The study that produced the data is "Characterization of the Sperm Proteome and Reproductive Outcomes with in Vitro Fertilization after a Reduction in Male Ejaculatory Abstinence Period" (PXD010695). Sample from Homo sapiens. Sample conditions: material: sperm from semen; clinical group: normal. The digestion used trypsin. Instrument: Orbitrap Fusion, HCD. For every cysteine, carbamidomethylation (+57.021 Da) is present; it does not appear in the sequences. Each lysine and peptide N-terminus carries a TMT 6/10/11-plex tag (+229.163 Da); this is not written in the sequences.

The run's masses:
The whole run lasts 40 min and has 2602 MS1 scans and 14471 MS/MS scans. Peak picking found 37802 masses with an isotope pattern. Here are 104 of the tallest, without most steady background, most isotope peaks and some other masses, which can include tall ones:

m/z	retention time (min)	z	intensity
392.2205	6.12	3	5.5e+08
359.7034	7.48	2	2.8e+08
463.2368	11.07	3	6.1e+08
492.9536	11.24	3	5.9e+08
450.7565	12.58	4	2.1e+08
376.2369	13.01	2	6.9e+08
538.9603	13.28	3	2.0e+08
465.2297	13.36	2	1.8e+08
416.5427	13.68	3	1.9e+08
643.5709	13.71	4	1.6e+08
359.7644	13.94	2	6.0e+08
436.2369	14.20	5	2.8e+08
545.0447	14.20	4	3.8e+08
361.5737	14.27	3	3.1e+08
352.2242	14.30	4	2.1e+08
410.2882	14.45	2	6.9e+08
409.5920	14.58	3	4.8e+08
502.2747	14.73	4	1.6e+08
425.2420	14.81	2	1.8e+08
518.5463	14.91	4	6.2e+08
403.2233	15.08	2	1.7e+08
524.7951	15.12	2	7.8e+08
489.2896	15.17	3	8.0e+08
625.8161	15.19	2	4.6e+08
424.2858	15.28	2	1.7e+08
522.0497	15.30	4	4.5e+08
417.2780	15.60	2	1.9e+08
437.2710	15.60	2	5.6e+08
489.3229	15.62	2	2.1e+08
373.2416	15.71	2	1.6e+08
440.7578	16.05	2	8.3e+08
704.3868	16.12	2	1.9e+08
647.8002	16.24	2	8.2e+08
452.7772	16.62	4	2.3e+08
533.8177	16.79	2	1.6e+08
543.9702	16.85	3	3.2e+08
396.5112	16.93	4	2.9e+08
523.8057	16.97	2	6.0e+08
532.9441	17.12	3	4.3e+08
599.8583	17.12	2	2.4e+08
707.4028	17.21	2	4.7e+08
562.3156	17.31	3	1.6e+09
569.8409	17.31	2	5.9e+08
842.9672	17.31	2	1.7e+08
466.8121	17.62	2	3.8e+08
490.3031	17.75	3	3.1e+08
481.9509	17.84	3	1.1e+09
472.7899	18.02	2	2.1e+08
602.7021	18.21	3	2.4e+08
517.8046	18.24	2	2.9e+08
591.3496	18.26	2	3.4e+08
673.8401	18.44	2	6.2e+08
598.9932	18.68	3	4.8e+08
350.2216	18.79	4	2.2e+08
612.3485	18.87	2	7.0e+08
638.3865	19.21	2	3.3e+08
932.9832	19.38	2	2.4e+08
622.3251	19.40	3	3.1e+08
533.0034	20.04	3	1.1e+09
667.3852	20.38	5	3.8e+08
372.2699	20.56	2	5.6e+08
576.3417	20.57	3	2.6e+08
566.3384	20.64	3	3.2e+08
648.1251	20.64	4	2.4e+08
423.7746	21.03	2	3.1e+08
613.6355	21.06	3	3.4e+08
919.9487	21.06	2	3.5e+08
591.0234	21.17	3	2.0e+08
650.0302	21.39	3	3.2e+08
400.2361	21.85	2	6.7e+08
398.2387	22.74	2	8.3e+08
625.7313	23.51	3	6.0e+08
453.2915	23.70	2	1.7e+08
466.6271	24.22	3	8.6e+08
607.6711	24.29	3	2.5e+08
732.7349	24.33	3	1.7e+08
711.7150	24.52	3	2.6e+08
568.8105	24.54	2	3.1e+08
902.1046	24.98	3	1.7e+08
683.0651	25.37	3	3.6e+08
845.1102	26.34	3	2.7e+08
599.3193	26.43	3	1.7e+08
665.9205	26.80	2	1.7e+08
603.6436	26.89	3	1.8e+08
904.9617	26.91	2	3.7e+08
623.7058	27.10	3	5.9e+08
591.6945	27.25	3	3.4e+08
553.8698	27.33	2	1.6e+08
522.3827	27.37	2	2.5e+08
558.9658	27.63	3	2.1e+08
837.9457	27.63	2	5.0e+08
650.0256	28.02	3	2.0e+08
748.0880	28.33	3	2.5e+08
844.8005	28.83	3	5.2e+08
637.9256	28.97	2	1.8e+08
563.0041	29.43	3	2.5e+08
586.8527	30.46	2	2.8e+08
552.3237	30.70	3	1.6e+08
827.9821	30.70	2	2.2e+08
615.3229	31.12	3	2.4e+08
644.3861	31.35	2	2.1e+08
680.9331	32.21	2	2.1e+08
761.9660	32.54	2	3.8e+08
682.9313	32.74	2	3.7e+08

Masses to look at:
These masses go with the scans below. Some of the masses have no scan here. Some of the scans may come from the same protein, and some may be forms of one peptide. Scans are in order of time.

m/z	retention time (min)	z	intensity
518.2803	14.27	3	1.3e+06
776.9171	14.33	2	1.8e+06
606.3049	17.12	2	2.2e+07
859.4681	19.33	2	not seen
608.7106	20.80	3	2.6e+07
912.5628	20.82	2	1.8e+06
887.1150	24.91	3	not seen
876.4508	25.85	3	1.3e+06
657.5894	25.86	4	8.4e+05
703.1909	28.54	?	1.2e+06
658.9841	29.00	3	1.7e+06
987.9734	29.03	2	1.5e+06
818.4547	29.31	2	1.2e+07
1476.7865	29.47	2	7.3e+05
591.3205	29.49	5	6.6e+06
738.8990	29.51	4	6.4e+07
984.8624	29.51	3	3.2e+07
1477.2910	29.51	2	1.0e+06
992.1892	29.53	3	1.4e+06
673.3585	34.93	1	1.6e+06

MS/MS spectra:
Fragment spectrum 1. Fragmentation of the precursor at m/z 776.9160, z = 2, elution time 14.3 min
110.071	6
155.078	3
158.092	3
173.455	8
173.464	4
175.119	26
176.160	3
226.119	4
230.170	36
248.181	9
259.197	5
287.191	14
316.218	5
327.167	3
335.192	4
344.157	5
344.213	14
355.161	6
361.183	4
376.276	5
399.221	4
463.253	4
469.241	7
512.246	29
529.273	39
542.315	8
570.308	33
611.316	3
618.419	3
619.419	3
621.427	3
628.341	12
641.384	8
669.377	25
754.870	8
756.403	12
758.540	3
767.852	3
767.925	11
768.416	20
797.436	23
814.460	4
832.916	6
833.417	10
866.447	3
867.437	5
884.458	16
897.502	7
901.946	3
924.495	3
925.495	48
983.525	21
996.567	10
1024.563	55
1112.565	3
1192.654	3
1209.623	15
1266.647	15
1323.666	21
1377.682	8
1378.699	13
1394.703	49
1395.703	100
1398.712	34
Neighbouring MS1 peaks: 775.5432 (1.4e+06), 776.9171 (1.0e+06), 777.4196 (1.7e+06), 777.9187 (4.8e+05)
Assigned peaks: 175.119 [y1+] | 361.183 [y3+] | 529.273 [y5+] | 628.341 [y6+] | 756.403 [y7+] | 884.458 [y8+] | 983.525 [y9+] | 1112.565 [y10+] | 1209.623 [y11+] | 1266.647 [y12+] | 287.191 [b1+] | 344.213 [b2+] | 570.308 [b4+] | 669.377 [b5+] | 797.436 [b6+] | 925.495 [b7+] | 1024.563 [b8+] | 1192.654 [b10+] | 158.092 [y1-NH3+] | 344.157 [y3-NH3+] | 512.246 [y5-NH3+] | 611.316 [y6-NH3+] | 866.447 [y8-H2O+] | 867.437 [y8-NH3+] | 259.197 [a1+] | 316.218 [a2+] | 542.315 [a4+] | 641.384 [a5+] | 897.502 [a7+] | 996.567 [a8+] | 226.119 [internal PAG] | 355.161 [internal PAGE] | 230.170 [whole tag]
ID: GGPEVQQVPAGER
Posterior probability: 99%
From: Fatty acid synthase (FASN, P49327)

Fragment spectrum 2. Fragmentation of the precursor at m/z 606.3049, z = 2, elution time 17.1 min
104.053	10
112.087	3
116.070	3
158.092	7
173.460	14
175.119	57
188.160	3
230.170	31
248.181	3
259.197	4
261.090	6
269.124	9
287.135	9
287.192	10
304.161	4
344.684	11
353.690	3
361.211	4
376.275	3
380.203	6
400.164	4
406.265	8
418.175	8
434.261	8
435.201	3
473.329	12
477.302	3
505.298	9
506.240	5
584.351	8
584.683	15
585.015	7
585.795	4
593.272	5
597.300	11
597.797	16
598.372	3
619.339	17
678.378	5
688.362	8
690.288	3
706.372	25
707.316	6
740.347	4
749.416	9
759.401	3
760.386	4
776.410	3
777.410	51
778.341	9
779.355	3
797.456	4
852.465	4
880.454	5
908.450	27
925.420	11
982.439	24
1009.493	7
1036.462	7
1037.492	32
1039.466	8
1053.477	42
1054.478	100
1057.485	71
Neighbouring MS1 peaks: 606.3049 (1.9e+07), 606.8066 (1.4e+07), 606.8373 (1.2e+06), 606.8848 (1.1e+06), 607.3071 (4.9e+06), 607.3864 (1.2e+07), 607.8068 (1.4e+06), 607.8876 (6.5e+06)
Assigned peaks: 175.119 [y1+] | 304.161 [y2+] | 435.201 [y3+] | 506.240 [y4+] | 593.272 [y5+] | 707.316 [y6+] | 925.420 [y8+] | 287.192 [b1+] | 434.261 [b2+] | 505.298 [b3+] | 619.339 [b4+] | 706.372 [b5+] | 777.410 [b6+] | 908.450 [b7+] | 1037.492 [b8+] | 158.092 [y1-NH3+] | 287.135 [y2-NH3+] | 418.175 [y3-NH3+] | 690.288 [y6-NH3+] | 688.362 [b5-H2O+] | 759.401 [b6-H2O+] | 760.386 [b6-NH3+] | 259.197 [a1+] | 406.265 [a2+] | 477.302 [a3+] | 678.378 [a5+] | 749.416 [a6+] | 880.454 [a7+] | 1009.493 [a8+] | 597.300 [precursor-H2O++] | 597.797 [precursor-NH3++] | 261.090 [internal ME] | 104.053 [imm M] | 112.087 [imm R-NH3] | 230.170 [whole tag]
ID: GFANSAMER
Posterior probability: 99%
From: Fatty acid synthase (FASN, P49327)

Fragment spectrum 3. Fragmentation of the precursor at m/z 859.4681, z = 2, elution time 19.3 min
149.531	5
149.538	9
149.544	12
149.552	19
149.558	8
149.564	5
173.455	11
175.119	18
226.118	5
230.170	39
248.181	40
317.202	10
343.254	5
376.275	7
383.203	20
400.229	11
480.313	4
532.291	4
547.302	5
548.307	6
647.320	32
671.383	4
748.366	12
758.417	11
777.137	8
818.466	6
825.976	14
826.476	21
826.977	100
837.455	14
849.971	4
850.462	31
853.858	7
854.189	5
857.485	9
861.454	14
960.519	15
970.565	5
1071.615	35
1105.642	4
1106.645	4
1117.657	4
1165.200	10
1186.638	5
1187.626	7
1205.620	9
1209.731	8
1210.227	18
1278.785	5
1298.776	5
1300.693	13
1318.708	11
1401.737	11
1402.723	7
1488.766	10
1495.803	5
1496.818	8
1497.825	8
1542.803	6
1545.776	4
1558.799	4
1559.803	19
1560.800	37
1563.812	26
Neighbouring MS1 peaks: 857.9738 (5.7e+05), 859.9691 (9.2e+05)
Assigned peaks: 175.119 [y1+] | 400.229 [y3+] | 671.383 [y6+] | 758.417 [y7+] | 857.485 [y8+] | 970.565 [y9+] | 1071.615 [y10+] | 1186.638 [y11+] | 1300.693 [y12+] | 1401.737 [y13+] | 317.202 [b1+] | 532.291 [b3+] | 647.320 [b4+] | 748.366 [b5+] | 861.454 [b6+] | 960.519 [b7+] | 1205.620 [b10+] | 1318.708 [b11+] | 383.203 [y3-NH3+] | 850.462 [precursor-H2O++] | 230.170 [whole tag]
ID: STNDTIVSGTLPQR
Posterior probability: 99%
From: Fatty acid synthase (FASN, P49327)

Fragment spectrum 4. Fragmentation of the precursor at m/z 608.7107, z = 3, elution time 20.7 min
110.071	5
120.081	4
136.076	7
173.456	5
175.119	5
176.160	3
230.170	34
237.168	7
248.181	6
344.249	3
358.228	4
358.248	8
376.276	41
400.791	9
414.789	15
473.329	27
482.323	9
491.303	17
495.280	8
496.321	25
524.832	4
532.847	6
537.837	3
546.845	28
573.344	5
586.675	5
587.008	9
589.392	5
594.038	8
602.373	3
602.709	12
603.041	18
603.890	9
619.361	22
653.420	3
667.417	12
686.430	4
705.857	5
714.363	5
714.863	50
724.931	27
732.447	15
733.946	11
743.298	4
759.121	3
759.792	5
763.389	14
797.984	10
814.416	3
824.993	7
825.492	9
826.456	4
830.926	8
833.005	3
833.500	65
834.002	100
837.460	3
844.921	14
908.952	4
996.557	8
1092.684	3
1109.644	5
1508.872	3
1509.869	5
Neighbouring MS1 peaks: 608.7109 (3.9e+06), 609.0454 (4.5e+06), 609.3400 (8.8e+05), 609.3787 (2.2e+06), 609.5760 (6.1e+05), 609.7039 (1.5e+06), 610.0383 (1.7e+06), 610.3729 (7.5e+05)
Assigned peaks: 376.276 [y1+] | 491.303 [y2+] | 619.361 [y3+] | 732.447 [y4+] | 833.500 [y5+] | 996.557 [y6+] | 1109.644 [y7+] | 358.228 [b1+] | 358.248 [b2++] | 414.789 [b3++] | 496.321 [b4++] | 1092.684 [b5+] | 546.845 [b5++] | 667.417 [b7++] | 724.931 [b8++] | 537.837 [b5-H2O++] | 602.709 [precursor-H2O+++] | 603.041 [precursor-NH3+++] | 136.076 [imm Y] | 230.170 [whole tag]
ID: QKLYTLQDK
Posterior probability: 99%
From: Fatty acid synthase (FASN, P49327)

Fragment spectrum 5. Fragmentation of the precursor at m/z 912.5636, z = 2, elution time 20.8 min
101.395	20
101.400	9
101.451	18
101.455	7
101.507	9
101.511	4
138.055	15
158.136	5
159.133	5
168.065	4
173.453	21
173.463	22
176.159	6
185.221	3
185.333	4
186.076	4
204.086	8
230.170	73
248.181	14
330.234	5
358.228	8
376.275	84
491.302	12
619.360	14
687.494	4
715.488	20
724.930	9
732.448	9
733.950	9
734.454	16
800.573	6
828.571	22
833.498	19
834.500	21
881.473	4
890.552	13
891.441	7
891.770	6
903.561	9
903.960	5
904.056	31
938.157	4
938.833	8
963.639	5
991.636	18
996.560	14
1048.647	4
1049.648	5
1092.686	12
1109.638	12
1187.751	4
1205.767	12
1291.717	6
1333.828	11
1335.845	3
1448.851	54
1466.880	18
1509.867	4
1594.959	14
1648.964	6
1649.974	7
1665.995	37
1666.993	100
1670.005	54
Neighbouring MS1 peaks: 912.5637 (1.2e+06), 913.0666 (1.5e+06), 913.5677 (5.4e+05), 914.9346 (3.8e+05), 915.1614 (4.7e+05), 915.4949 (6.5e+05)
The same neutral mass as scan 4, at another charge and at about the same time. Shared peaks include that scan's b8++, y1+, y2+, y3+, y4+, y5+, y6+ and y7+.
Assigned peaks: 376.275 [y1+] | 491.302 [y2+] | 619.360 [y3+] | 732.448 [y4+] | 833.498 [y5+] | 996.560 [y6+] | 1109.638 [y7+] | 1466.880 [y8+] | 733.950 [y8++] | 358.228 [b1+] | 715.488 [b2+] | 828.571 [b3+] | 991.636 [b4+] | 1092.686 [b5+] | 1205.767 [b6+] | 1333.828 [b7+] | 1448.851 [b8+] | 724.930 [b8++] | 1187.751 [b6-H2O+] | 330.234 [a1+] | 687.494 [a2+] | 800.573 [a3+] | 963.639 [a4+] | 903.561 [precursor-H2O++] | 904.056 [precursor-NH3++] | 230.170 [whole tag] | 734.454 [y8++ 13C]
ID: QKLYTLQDK
Posterior probability: 99%
From: Fatty acid synthase (FASN, P49327)

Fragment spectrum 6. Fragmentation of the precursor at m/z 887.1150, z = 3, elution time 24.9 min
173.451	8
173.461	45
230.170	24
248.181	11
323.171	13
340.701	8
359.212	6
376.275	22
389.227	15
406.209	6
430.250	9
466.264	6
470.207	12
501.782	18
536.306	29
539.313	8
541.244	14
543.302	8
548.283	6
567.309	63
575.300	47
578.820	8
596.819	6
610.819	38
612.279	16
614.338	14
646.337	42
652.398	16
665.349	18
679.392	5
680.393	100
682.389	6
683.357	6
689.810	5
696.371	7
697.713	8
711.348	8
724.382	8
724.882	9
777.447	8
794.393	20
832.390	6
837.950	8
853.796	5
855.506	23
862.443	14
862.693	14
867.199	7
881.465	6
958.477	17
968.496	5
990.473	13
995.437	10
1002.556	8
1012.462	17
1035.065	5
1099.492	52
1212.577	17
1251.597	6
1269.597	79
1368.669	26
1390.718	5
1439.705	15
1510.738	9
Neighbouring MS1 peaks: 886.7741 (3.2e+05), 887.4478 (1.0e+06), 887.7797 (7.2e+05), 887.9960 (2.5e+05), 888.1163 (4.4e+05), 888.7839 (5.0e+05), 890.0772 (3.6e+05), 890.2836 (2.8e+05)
Assigned peaks: 376.275 [y1+] | 536.306 [y2+] | 665.349 [y3+] | 794.393 [y4+] | 1012.462 [y5+] | 1099.492 [y6+] | 1212.577 [y7+] | 1269.597 [y8+] | 1368.669 [y9+] | 1439.705 [y10+] | 1510.738 [y11+] | 990.473 [y16++] | 359.212 [b1+] | 430.250 [b2+] | 567.309 [b3+] | 680.393 [b4+] | 340.701 [b4++] | 777.447 [b5+] | 389.227 [b5++] | 466.264 [b7++] | 1002.556 [b8+] | 501.782 [b8++] | 575.300 [b9++] | 610.819 [b10++] | 646.337 [b11++] | 724.382 [b13++] | 995.437 [y5-NH3+] | 541.244 [y6-H2O++] | 1251.597 [y8-H2O+] | 711.348 [y10-H2O++] | 958.477 [y16-CH4SO++] | 539.313 [a3+] | 652.398 [a4+] | 323.171 [internal PPGA] | 470.207 [internal PPGAM[Oxidation]] | 230.170 [whole tag] | 724.882 [b13++ 13C]
ID: EAHLPPGAM[Oxidation]AAVGLSW[Dioxidation]EECK
Posterior probability: 90%
From: Fatty acid synthase (FASN, P49327)

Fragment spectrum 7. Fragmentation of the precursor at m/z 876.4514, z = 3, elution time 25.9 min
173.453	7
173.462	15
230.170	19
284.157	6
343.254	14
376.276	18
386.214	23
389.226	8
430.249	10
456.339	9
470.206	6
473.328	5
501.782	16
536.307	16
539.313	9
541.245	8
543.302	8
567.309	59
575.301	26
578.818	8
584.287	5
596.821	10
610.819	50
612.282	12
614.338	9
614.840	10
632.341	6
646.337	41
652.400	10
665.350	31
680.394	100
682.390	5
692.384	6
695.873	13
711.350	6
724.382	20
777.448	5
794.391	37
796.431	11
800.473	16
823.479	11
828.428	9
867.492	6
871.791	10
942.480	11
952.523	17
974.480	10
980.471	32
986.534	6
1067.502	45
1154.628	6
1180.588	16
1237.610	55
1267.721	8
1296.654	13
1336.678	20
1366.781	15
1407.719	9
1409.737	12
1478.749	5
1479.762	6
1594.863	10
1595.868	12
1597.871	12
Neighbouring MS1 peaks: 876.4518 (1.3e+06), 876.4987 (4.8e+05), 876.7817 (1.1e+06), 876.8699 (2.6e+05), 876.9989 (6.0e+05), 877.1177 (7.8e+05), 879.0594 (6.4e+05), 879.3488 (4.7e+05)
Against scan 6, this peptide measures about 31.99 Da lighter. The peaks in common include scan 6's b9++, b10++, b11++, b13++, y1+, y2+, y3+ and y4+. Moved by the same mass: that scan's y5+ to 980.471, y6+ to 1067.502, y7+ to 1180.588, y8+ to 1237.610, y9+ to 1336.678.
Assigned peaks: 376.276 [y1+] | 536.307 [y2+] | 665.350 [y3+] | 794.391 [y4+] | 980.471 [y5+] | 1067.502 [y6+] | 1180.588 [y7+] | 1237.610 [y8+] | 1336.678 [y9+] | 1407.719 [y10+] | 1478.749 [y11+] | 974.480 [y16++] | 430.249 [b2+] | 567.309 [b3+] | 284.157 [b3++] | 680.394 [b4+] | 777.448 [b5+] | 389.226 [b5++] | 501.782 [b8++] | 575.301 [b9++] | 610.819 [b10++] | 646.337 [b11++] | 695.873 [b12++] | 724.382 [b13++] | 942.480 [y16-CH4SO++] | 539.313 [a3+] | 652.400 [a4+] | 470.206 [internal PPGAM[Oxidation]] | 541.245 [internal PPGAM[Oxidation]A] | 230.170 [whole tag] | 1479.762 [y11+ 13C]
ID: EAHLPPGAM[Oxidation]AAVGLSWEECK
Posterior probability: 99%
From: Fatty acid synthase (FASN, P49327)
Probable second peptide in the scan: LLTQDEGPALVPGGR (2+), giving 386.214 [y4+] | 456.339 [b2+] | 800.473 [b5+] | 823.479 [y9+] | 952.523 [y10+] | 986.534 [b7+] | 1154.628 [b9+] | 1296.654 [y13+] | 1366.781 [b11+] | 1409.737 [y14+]

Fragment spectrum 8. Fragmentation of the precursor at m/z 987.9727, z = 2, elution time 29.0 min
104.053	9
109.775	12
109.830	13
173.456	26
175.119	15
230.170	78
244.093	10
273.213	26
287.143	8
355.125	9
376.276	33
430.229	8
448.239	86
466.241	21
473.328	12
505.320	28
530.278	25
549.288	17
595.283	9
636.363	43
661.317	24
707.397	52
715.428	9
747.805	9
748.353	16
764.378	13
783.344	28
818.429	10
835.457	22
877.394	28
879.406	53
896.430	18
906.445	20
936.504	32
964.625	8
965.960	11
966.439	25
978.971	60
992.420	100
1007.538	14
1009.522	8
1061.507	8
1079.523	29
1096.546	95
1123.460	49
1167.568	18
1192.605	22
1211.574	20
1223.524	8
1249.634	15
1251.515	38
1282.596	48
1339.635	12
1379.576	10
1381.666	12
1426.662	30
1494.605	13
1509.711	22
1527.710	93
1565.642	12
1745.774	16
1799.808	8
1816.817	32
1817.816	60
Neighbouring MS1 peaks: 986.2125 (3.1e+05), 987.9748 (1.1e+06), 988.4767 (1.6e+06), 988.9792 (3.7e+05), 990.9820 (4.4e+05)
Assigned peaks: 175.119 [y1+] | 466.241 [y4+] | 595.283 [y5+] | 783.344 [y7+] | 896.430 [y8+] | 1009.522 [y9+] | 1096.546 [y10+] | 1211.574 [y11+] | 1339.635 [y12+] | 1426.662 [y13+] | 1527.710 [y14+] | 448.239 [b1+] | 549.288 [b2+] | 764.378 [b4+] | 879.406 [b5+] | 966.439 [b6+] | 1079.523 [b7+] | 1192.605 [b8+] | 1249.634 [b9+] | 1509.711 [b11+] | 661.317 [y12-H2O++] | 1061.507 [b7-H2O+] | 978.971 [precursor-H2O++] | 244.093 [internal QD] | 104.053 [imm M] | 230.170 [whole tag]
ID: W[Dioxidation]TSQDSLLGMEFSGR
Posterior probability: 90%
From: Fatty acid synthase (FASN, P49327)

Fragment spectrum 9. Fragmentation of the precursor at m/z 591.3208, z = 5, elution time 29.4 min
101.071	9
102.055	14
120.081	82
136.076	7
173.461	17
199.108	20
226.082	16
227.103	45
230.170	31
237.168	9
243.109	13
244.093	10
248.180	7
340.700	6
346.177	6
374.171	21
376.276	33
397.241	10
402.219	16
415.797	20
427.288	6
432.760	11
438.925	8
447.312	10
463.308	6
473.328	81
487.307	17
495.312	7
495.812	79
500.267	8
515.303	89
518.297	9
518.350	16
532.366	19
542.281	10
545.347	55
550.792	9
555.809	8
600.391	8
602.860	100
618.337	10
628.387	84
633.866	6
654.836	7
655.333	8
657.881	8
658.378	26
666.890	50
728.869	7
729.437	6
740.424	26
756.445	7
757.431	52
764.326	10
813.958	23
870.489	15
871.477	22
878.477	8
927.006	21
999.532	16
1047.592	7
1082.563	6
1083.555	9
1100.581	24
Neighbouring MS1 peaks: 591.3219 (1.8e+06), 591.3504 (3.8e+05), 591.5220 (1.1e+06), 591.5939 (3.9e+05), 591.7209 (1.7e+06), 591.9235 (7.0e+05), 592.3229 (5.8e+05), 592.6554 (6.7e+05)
Assigned peaks: 376.276 [y1+] | 473.328 [y2+] | 237.168 [y2++] | 415.797 [y3++] | 495.812 [y4++] | 545.347 [y5++] | 602.860 [y6++] | 666.890 [y7++] | 740.424 [y8++] | 813.958 [y9++] | 878.477 [y10++] | 927.006 [y11++] | 618.337 [y11+++] | 402.219 [b2+] | 515.303 [b3+] | 628.387 [b4+] | 757.431 [b5+] | 871.477 [b6+] | 999.532 [b7+] | 1100.581 [b8+] | 657.881 [y7-H2O++] | 658.378 [y7-NH3++] | 1082.563 [b8-H2O+] | 1083.555 [b8-NH3+] | 487.307 [a3+] | 600.391 [a4+] | 729.437 [a5+] | 199.108 [internal TP] | 226.082 [internal EN-H2O] | 227.103 [internal PE] | 243.109 [internal NQ] | 244.093 [internal EN] | 374.171 [internal PEF] | 518.297 [internal CK] | 764.326 [internal PEFFQD] | 101.071 [imm Q] | 102.055 [imm E] | 120.081 [imm F] | 230.170 [whole tag]
ID: DGLLENQTPEFFQDVCKPK
Posterior probability: 99%
From: Fatty acid synthase (FASN, P49327)

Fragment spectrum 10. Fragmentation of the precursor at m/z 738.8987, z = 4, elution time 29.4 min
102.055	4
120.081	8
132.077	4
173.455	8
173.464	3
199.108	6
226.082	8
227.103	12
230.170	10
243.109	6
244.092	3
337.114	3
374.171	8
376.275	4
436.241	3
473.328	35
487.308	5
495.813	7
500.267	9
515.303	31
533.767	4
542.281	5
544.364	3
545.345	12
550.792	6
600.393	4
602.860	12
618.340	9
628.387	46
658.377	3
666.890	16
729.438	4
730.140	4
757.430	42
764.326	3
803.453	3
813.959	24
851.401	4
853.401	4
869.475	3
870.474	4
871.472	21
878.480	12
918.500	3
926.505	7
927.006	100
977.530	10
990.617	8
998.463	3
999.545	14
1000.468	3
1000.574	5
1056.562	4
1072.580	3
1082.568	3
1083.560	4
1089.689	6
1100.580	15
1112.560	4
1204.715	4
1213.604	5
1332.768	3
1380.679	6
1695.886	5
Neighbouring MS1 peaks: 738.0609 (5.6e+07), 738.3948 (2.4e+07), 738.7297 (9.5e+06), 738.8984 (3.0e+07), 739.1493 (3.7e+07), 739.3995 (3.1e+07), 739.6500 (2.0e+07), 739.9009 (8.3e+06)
The same neutral mass as scan 9, at another charge and at about the same time. Recurring here: that scan's y4++, y5++, y6++, y7++, y9++, y10++, y11++ and y11+++.
Assigned peaks: 376.275 [y1+] | 473.328 [y2+] | 990.617 [y4+] | 495.813 [y4++] | 1089.689 [y5+] | 545.345 [y5++] | 1204.715 [y6+] | 602.860 [y6++] | 1332.768 [y7+] | 666.890 [y7++] | 813.959 [y9++] | 878.480 [y10++] | 927.006 [y11++] | 618.340 [y11+++] | 977.530 [y12++] | 515.303 [b3+] | 628.387 [b4+] | 757.430 [b5+] | 871.472 [b6+] | 1100.580 [b8+] | 658.377 [y7-NH3++] | 869.475 [y10-H2O++] | 918.500 [y11-NH3++] | 1082.568 [b8-H2O+] | 1083.560 [b8-NH3+] | 487.308 [a3+] | 600.393 [a4+] | 729.438 [a5+] | 1072.580 [a8+] | 199.108 [internal TP] | 226.082 [internal EN-H2O] | 227.103 [internal PE] | 243.109 [internal NQ] | 244.092 [internal EN] | 374.171 [internal PEF] | 764.326 [internal PEFFQD] | 102.055 [imm E] | 120.081 [imm F] | 230.170 [whole tag]
ID: DGLLENQTPEFFQDVCKPK
Posterior probability: 99%
From: Fatty acid synthase (FASN, P49327)

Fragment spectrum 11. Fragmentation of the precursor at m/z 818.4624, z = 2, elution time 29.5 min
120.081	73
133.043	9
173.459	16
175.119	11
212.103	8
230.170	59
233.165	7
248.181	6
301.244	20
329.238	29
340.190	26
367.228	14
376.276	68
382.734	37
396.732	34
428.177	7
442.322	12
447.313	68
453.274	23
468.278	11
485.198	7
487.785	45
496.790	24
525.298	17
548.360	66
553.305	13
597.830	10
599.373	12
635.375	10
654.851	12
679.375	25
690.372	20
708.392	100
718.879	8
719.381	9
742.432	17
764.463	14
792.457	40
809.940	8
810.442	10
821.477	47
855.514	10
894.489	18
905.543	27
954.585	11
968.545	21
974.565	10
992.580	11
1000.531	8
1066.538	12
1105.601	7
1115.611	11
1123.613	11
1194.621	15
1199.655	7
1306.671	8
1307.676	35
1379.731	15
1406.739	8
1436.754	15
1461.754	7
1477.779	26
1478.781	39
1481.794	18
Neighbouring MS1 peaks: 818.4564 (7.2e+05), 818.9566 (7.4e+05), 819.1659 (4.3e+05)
Assigned peaks: 175.119 [y1+] | 894.489 [y7+] | 1066.538 [y9+] | 1307.676 [y11+] | 329.238 [b1+] | 442.322 [b2+] | 742.432 [b5+] | 855.514 [b6+] | 954.585 [b7+] | 1199.655 [b9+] | 301.244 [a1+] | 809.940 [precursor-NH3++] | 230.170 [whole tag] | 810.442 [precursor-NH3++ 13C]
ID: VLQGDLVMNVYR
Posterior probability: 90%
From: Fatty acid synthase (FASN, P49327)

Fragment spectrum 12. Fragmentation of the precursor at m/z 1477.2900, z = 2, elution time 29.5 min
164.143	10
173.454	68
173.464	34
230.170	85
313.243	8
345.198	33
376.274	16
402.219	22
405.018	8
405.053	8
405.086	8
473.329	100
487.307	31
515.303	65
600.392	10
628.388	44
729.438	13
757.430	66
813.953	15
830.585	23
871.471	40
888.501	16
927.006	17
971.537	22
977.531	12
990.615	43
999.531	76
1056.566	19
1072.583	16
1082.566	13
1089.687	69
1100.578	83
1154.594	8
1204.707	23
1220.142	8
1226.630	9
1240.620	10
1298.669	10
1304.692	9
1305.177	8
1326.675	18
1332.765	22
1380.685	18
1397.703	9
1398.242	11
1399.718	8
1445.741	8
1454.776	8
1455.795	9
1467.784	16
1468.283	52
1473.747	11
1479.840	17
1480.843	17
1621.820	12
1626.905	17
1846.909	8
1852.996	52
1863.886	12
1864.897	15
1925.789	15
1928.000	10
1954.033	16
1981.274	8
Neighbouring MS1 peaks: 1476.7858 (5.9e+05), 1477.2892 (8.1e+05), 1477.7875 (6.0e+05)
Assigned peaks: 376.274 [y1+] | 473.329 [y2+] | 830.585 [y3+] | 990.615 [y4+] | 1089.687 [y5+] | 1204.707 [y6+] | 1332.765 [y7+] | 1479.840 [y8+] | 1626.905 [y9+] | 813.953 [y9++] | 1852.996 [y11+] | 927.006 [y11++] | 1954.033 [y12+] | 977.531 [y12++] | 1304.692 [y18++] | 345.198 [b1+] | 402.219 [b2+] | 515.303 [b3+] | 628.388 [b4+] | 757.430 [b5+] | 871.471 [b6+] | 999.531 [b7+] | 1100.578 [b8+] | 1326.675 [b10+] | 1473.747 [b11+] | 1863.886 [b14+] | 1240.620 [b17++] | 1154.594 [y15-NH3++] | 1082.566 [b8-H2O+] | 487.307 [a3+] | 600.392 [a4+] | 729.438 [a5+] | 971.537 [a7+] | 1072.583 [a8+] | 1445.741 [a11+] | 1467.784 [precursor-H2O++] | 1468.283 [precursor-NH3++] | 230.170 [whole tag] | 1480.843 [y8+ 13C] | 1864.897 [b14+ 13C]
ID: DGLLENQTPEFFQDVCKPK isolated at M+1
Posterior probability: 99%
From: Fatty acid synthase (FASN, P49327)

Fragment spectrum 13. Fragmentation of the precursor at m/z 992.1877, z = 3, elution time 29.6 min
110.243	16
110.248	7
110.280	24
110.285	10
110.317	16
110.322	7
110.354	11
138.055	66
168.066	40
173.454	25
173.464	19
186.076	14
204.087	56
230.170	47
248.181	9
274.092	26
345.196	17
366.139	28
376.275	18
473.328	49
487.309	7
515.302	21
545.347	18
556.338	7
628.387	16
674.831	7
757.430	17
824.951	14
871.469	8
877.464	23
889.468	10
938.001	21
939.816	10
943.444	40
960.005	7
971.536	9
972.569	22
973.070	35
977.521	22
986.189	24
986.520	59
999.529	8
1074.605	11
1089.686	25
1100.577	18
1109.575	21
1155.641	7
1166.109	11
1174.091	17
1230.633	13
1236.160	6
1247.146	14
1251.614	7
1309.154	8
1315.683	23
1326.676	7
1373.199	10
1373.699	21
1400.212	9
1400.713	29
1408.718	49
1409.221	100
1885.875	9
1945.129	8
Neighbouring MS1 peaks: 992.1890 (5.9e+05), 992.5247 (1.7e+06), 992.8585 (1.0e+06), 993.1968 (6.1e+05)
Assigned peaks: no ion series assigned
ID: not identified

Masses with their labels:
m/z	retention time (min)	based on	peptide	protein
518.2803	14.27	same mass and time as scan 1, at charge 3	GGPEVQQVPAGER	FASN
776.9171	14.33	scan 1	GGPEVQQVPAGER	FASN
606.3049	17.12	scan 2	GFANSAMER	FASN
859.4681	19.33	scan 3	STNDTIVSGTLPQR	FASN
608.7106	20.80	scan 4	QKLYTLQDK	FASN
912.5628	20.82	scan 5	QKLYTLQDK	FASN
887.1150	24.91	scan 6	EAHLPPGAM[Oxidation]AAVGLSW[Dioxidation]EECK	FASN
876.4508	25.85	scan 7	EAHLPPGAM[Oxidation]AAVGLSWEECK	FASN
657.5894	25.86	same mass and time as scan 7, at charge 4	EAHLPPGAM[Oxidation]AAVGLSWEECK	FASN
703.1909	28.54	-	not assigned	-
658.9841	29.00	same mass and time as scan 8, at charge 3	W[Dioxidation]TSQDSLLGMEFSGR	FASN
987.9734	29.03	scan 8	W[Dioxidation]TSQDSLLGMEFSGR	FASN
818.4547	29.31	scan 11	VLQGDLVMNVYR	FASN
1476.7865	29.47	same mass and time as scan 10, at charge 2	DGLLENQTPEFFQDVCKPK	FASN
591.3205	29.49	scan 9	DGLLENQTPEFFQDVCKPK	FASN
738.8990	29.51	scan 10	DGLLENQTPEFFQDVCKPK	FASN
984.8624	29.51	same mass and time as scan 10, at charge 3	DGLLENQTPEFFQDVCKPK	FASN
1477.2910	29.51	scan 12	DGLLENQTPEFFQDVCKPK isolated at M+1	FASN
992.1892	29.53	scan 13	not assigned	-
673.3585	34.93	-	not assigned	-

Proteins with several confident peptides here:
- Scans 1, 2, 3, 4, 5, 6, 7, 8, 9, 10, 11 and 12: 8 peptides of Fatty acid synthase (FASN, P49327). These scans cover residues 478-490, 612-631, 1064-1072, 1496-1507, 1592-1606, 1977-1995, 2035-2043 and 2074-2087 of its 2511 residues.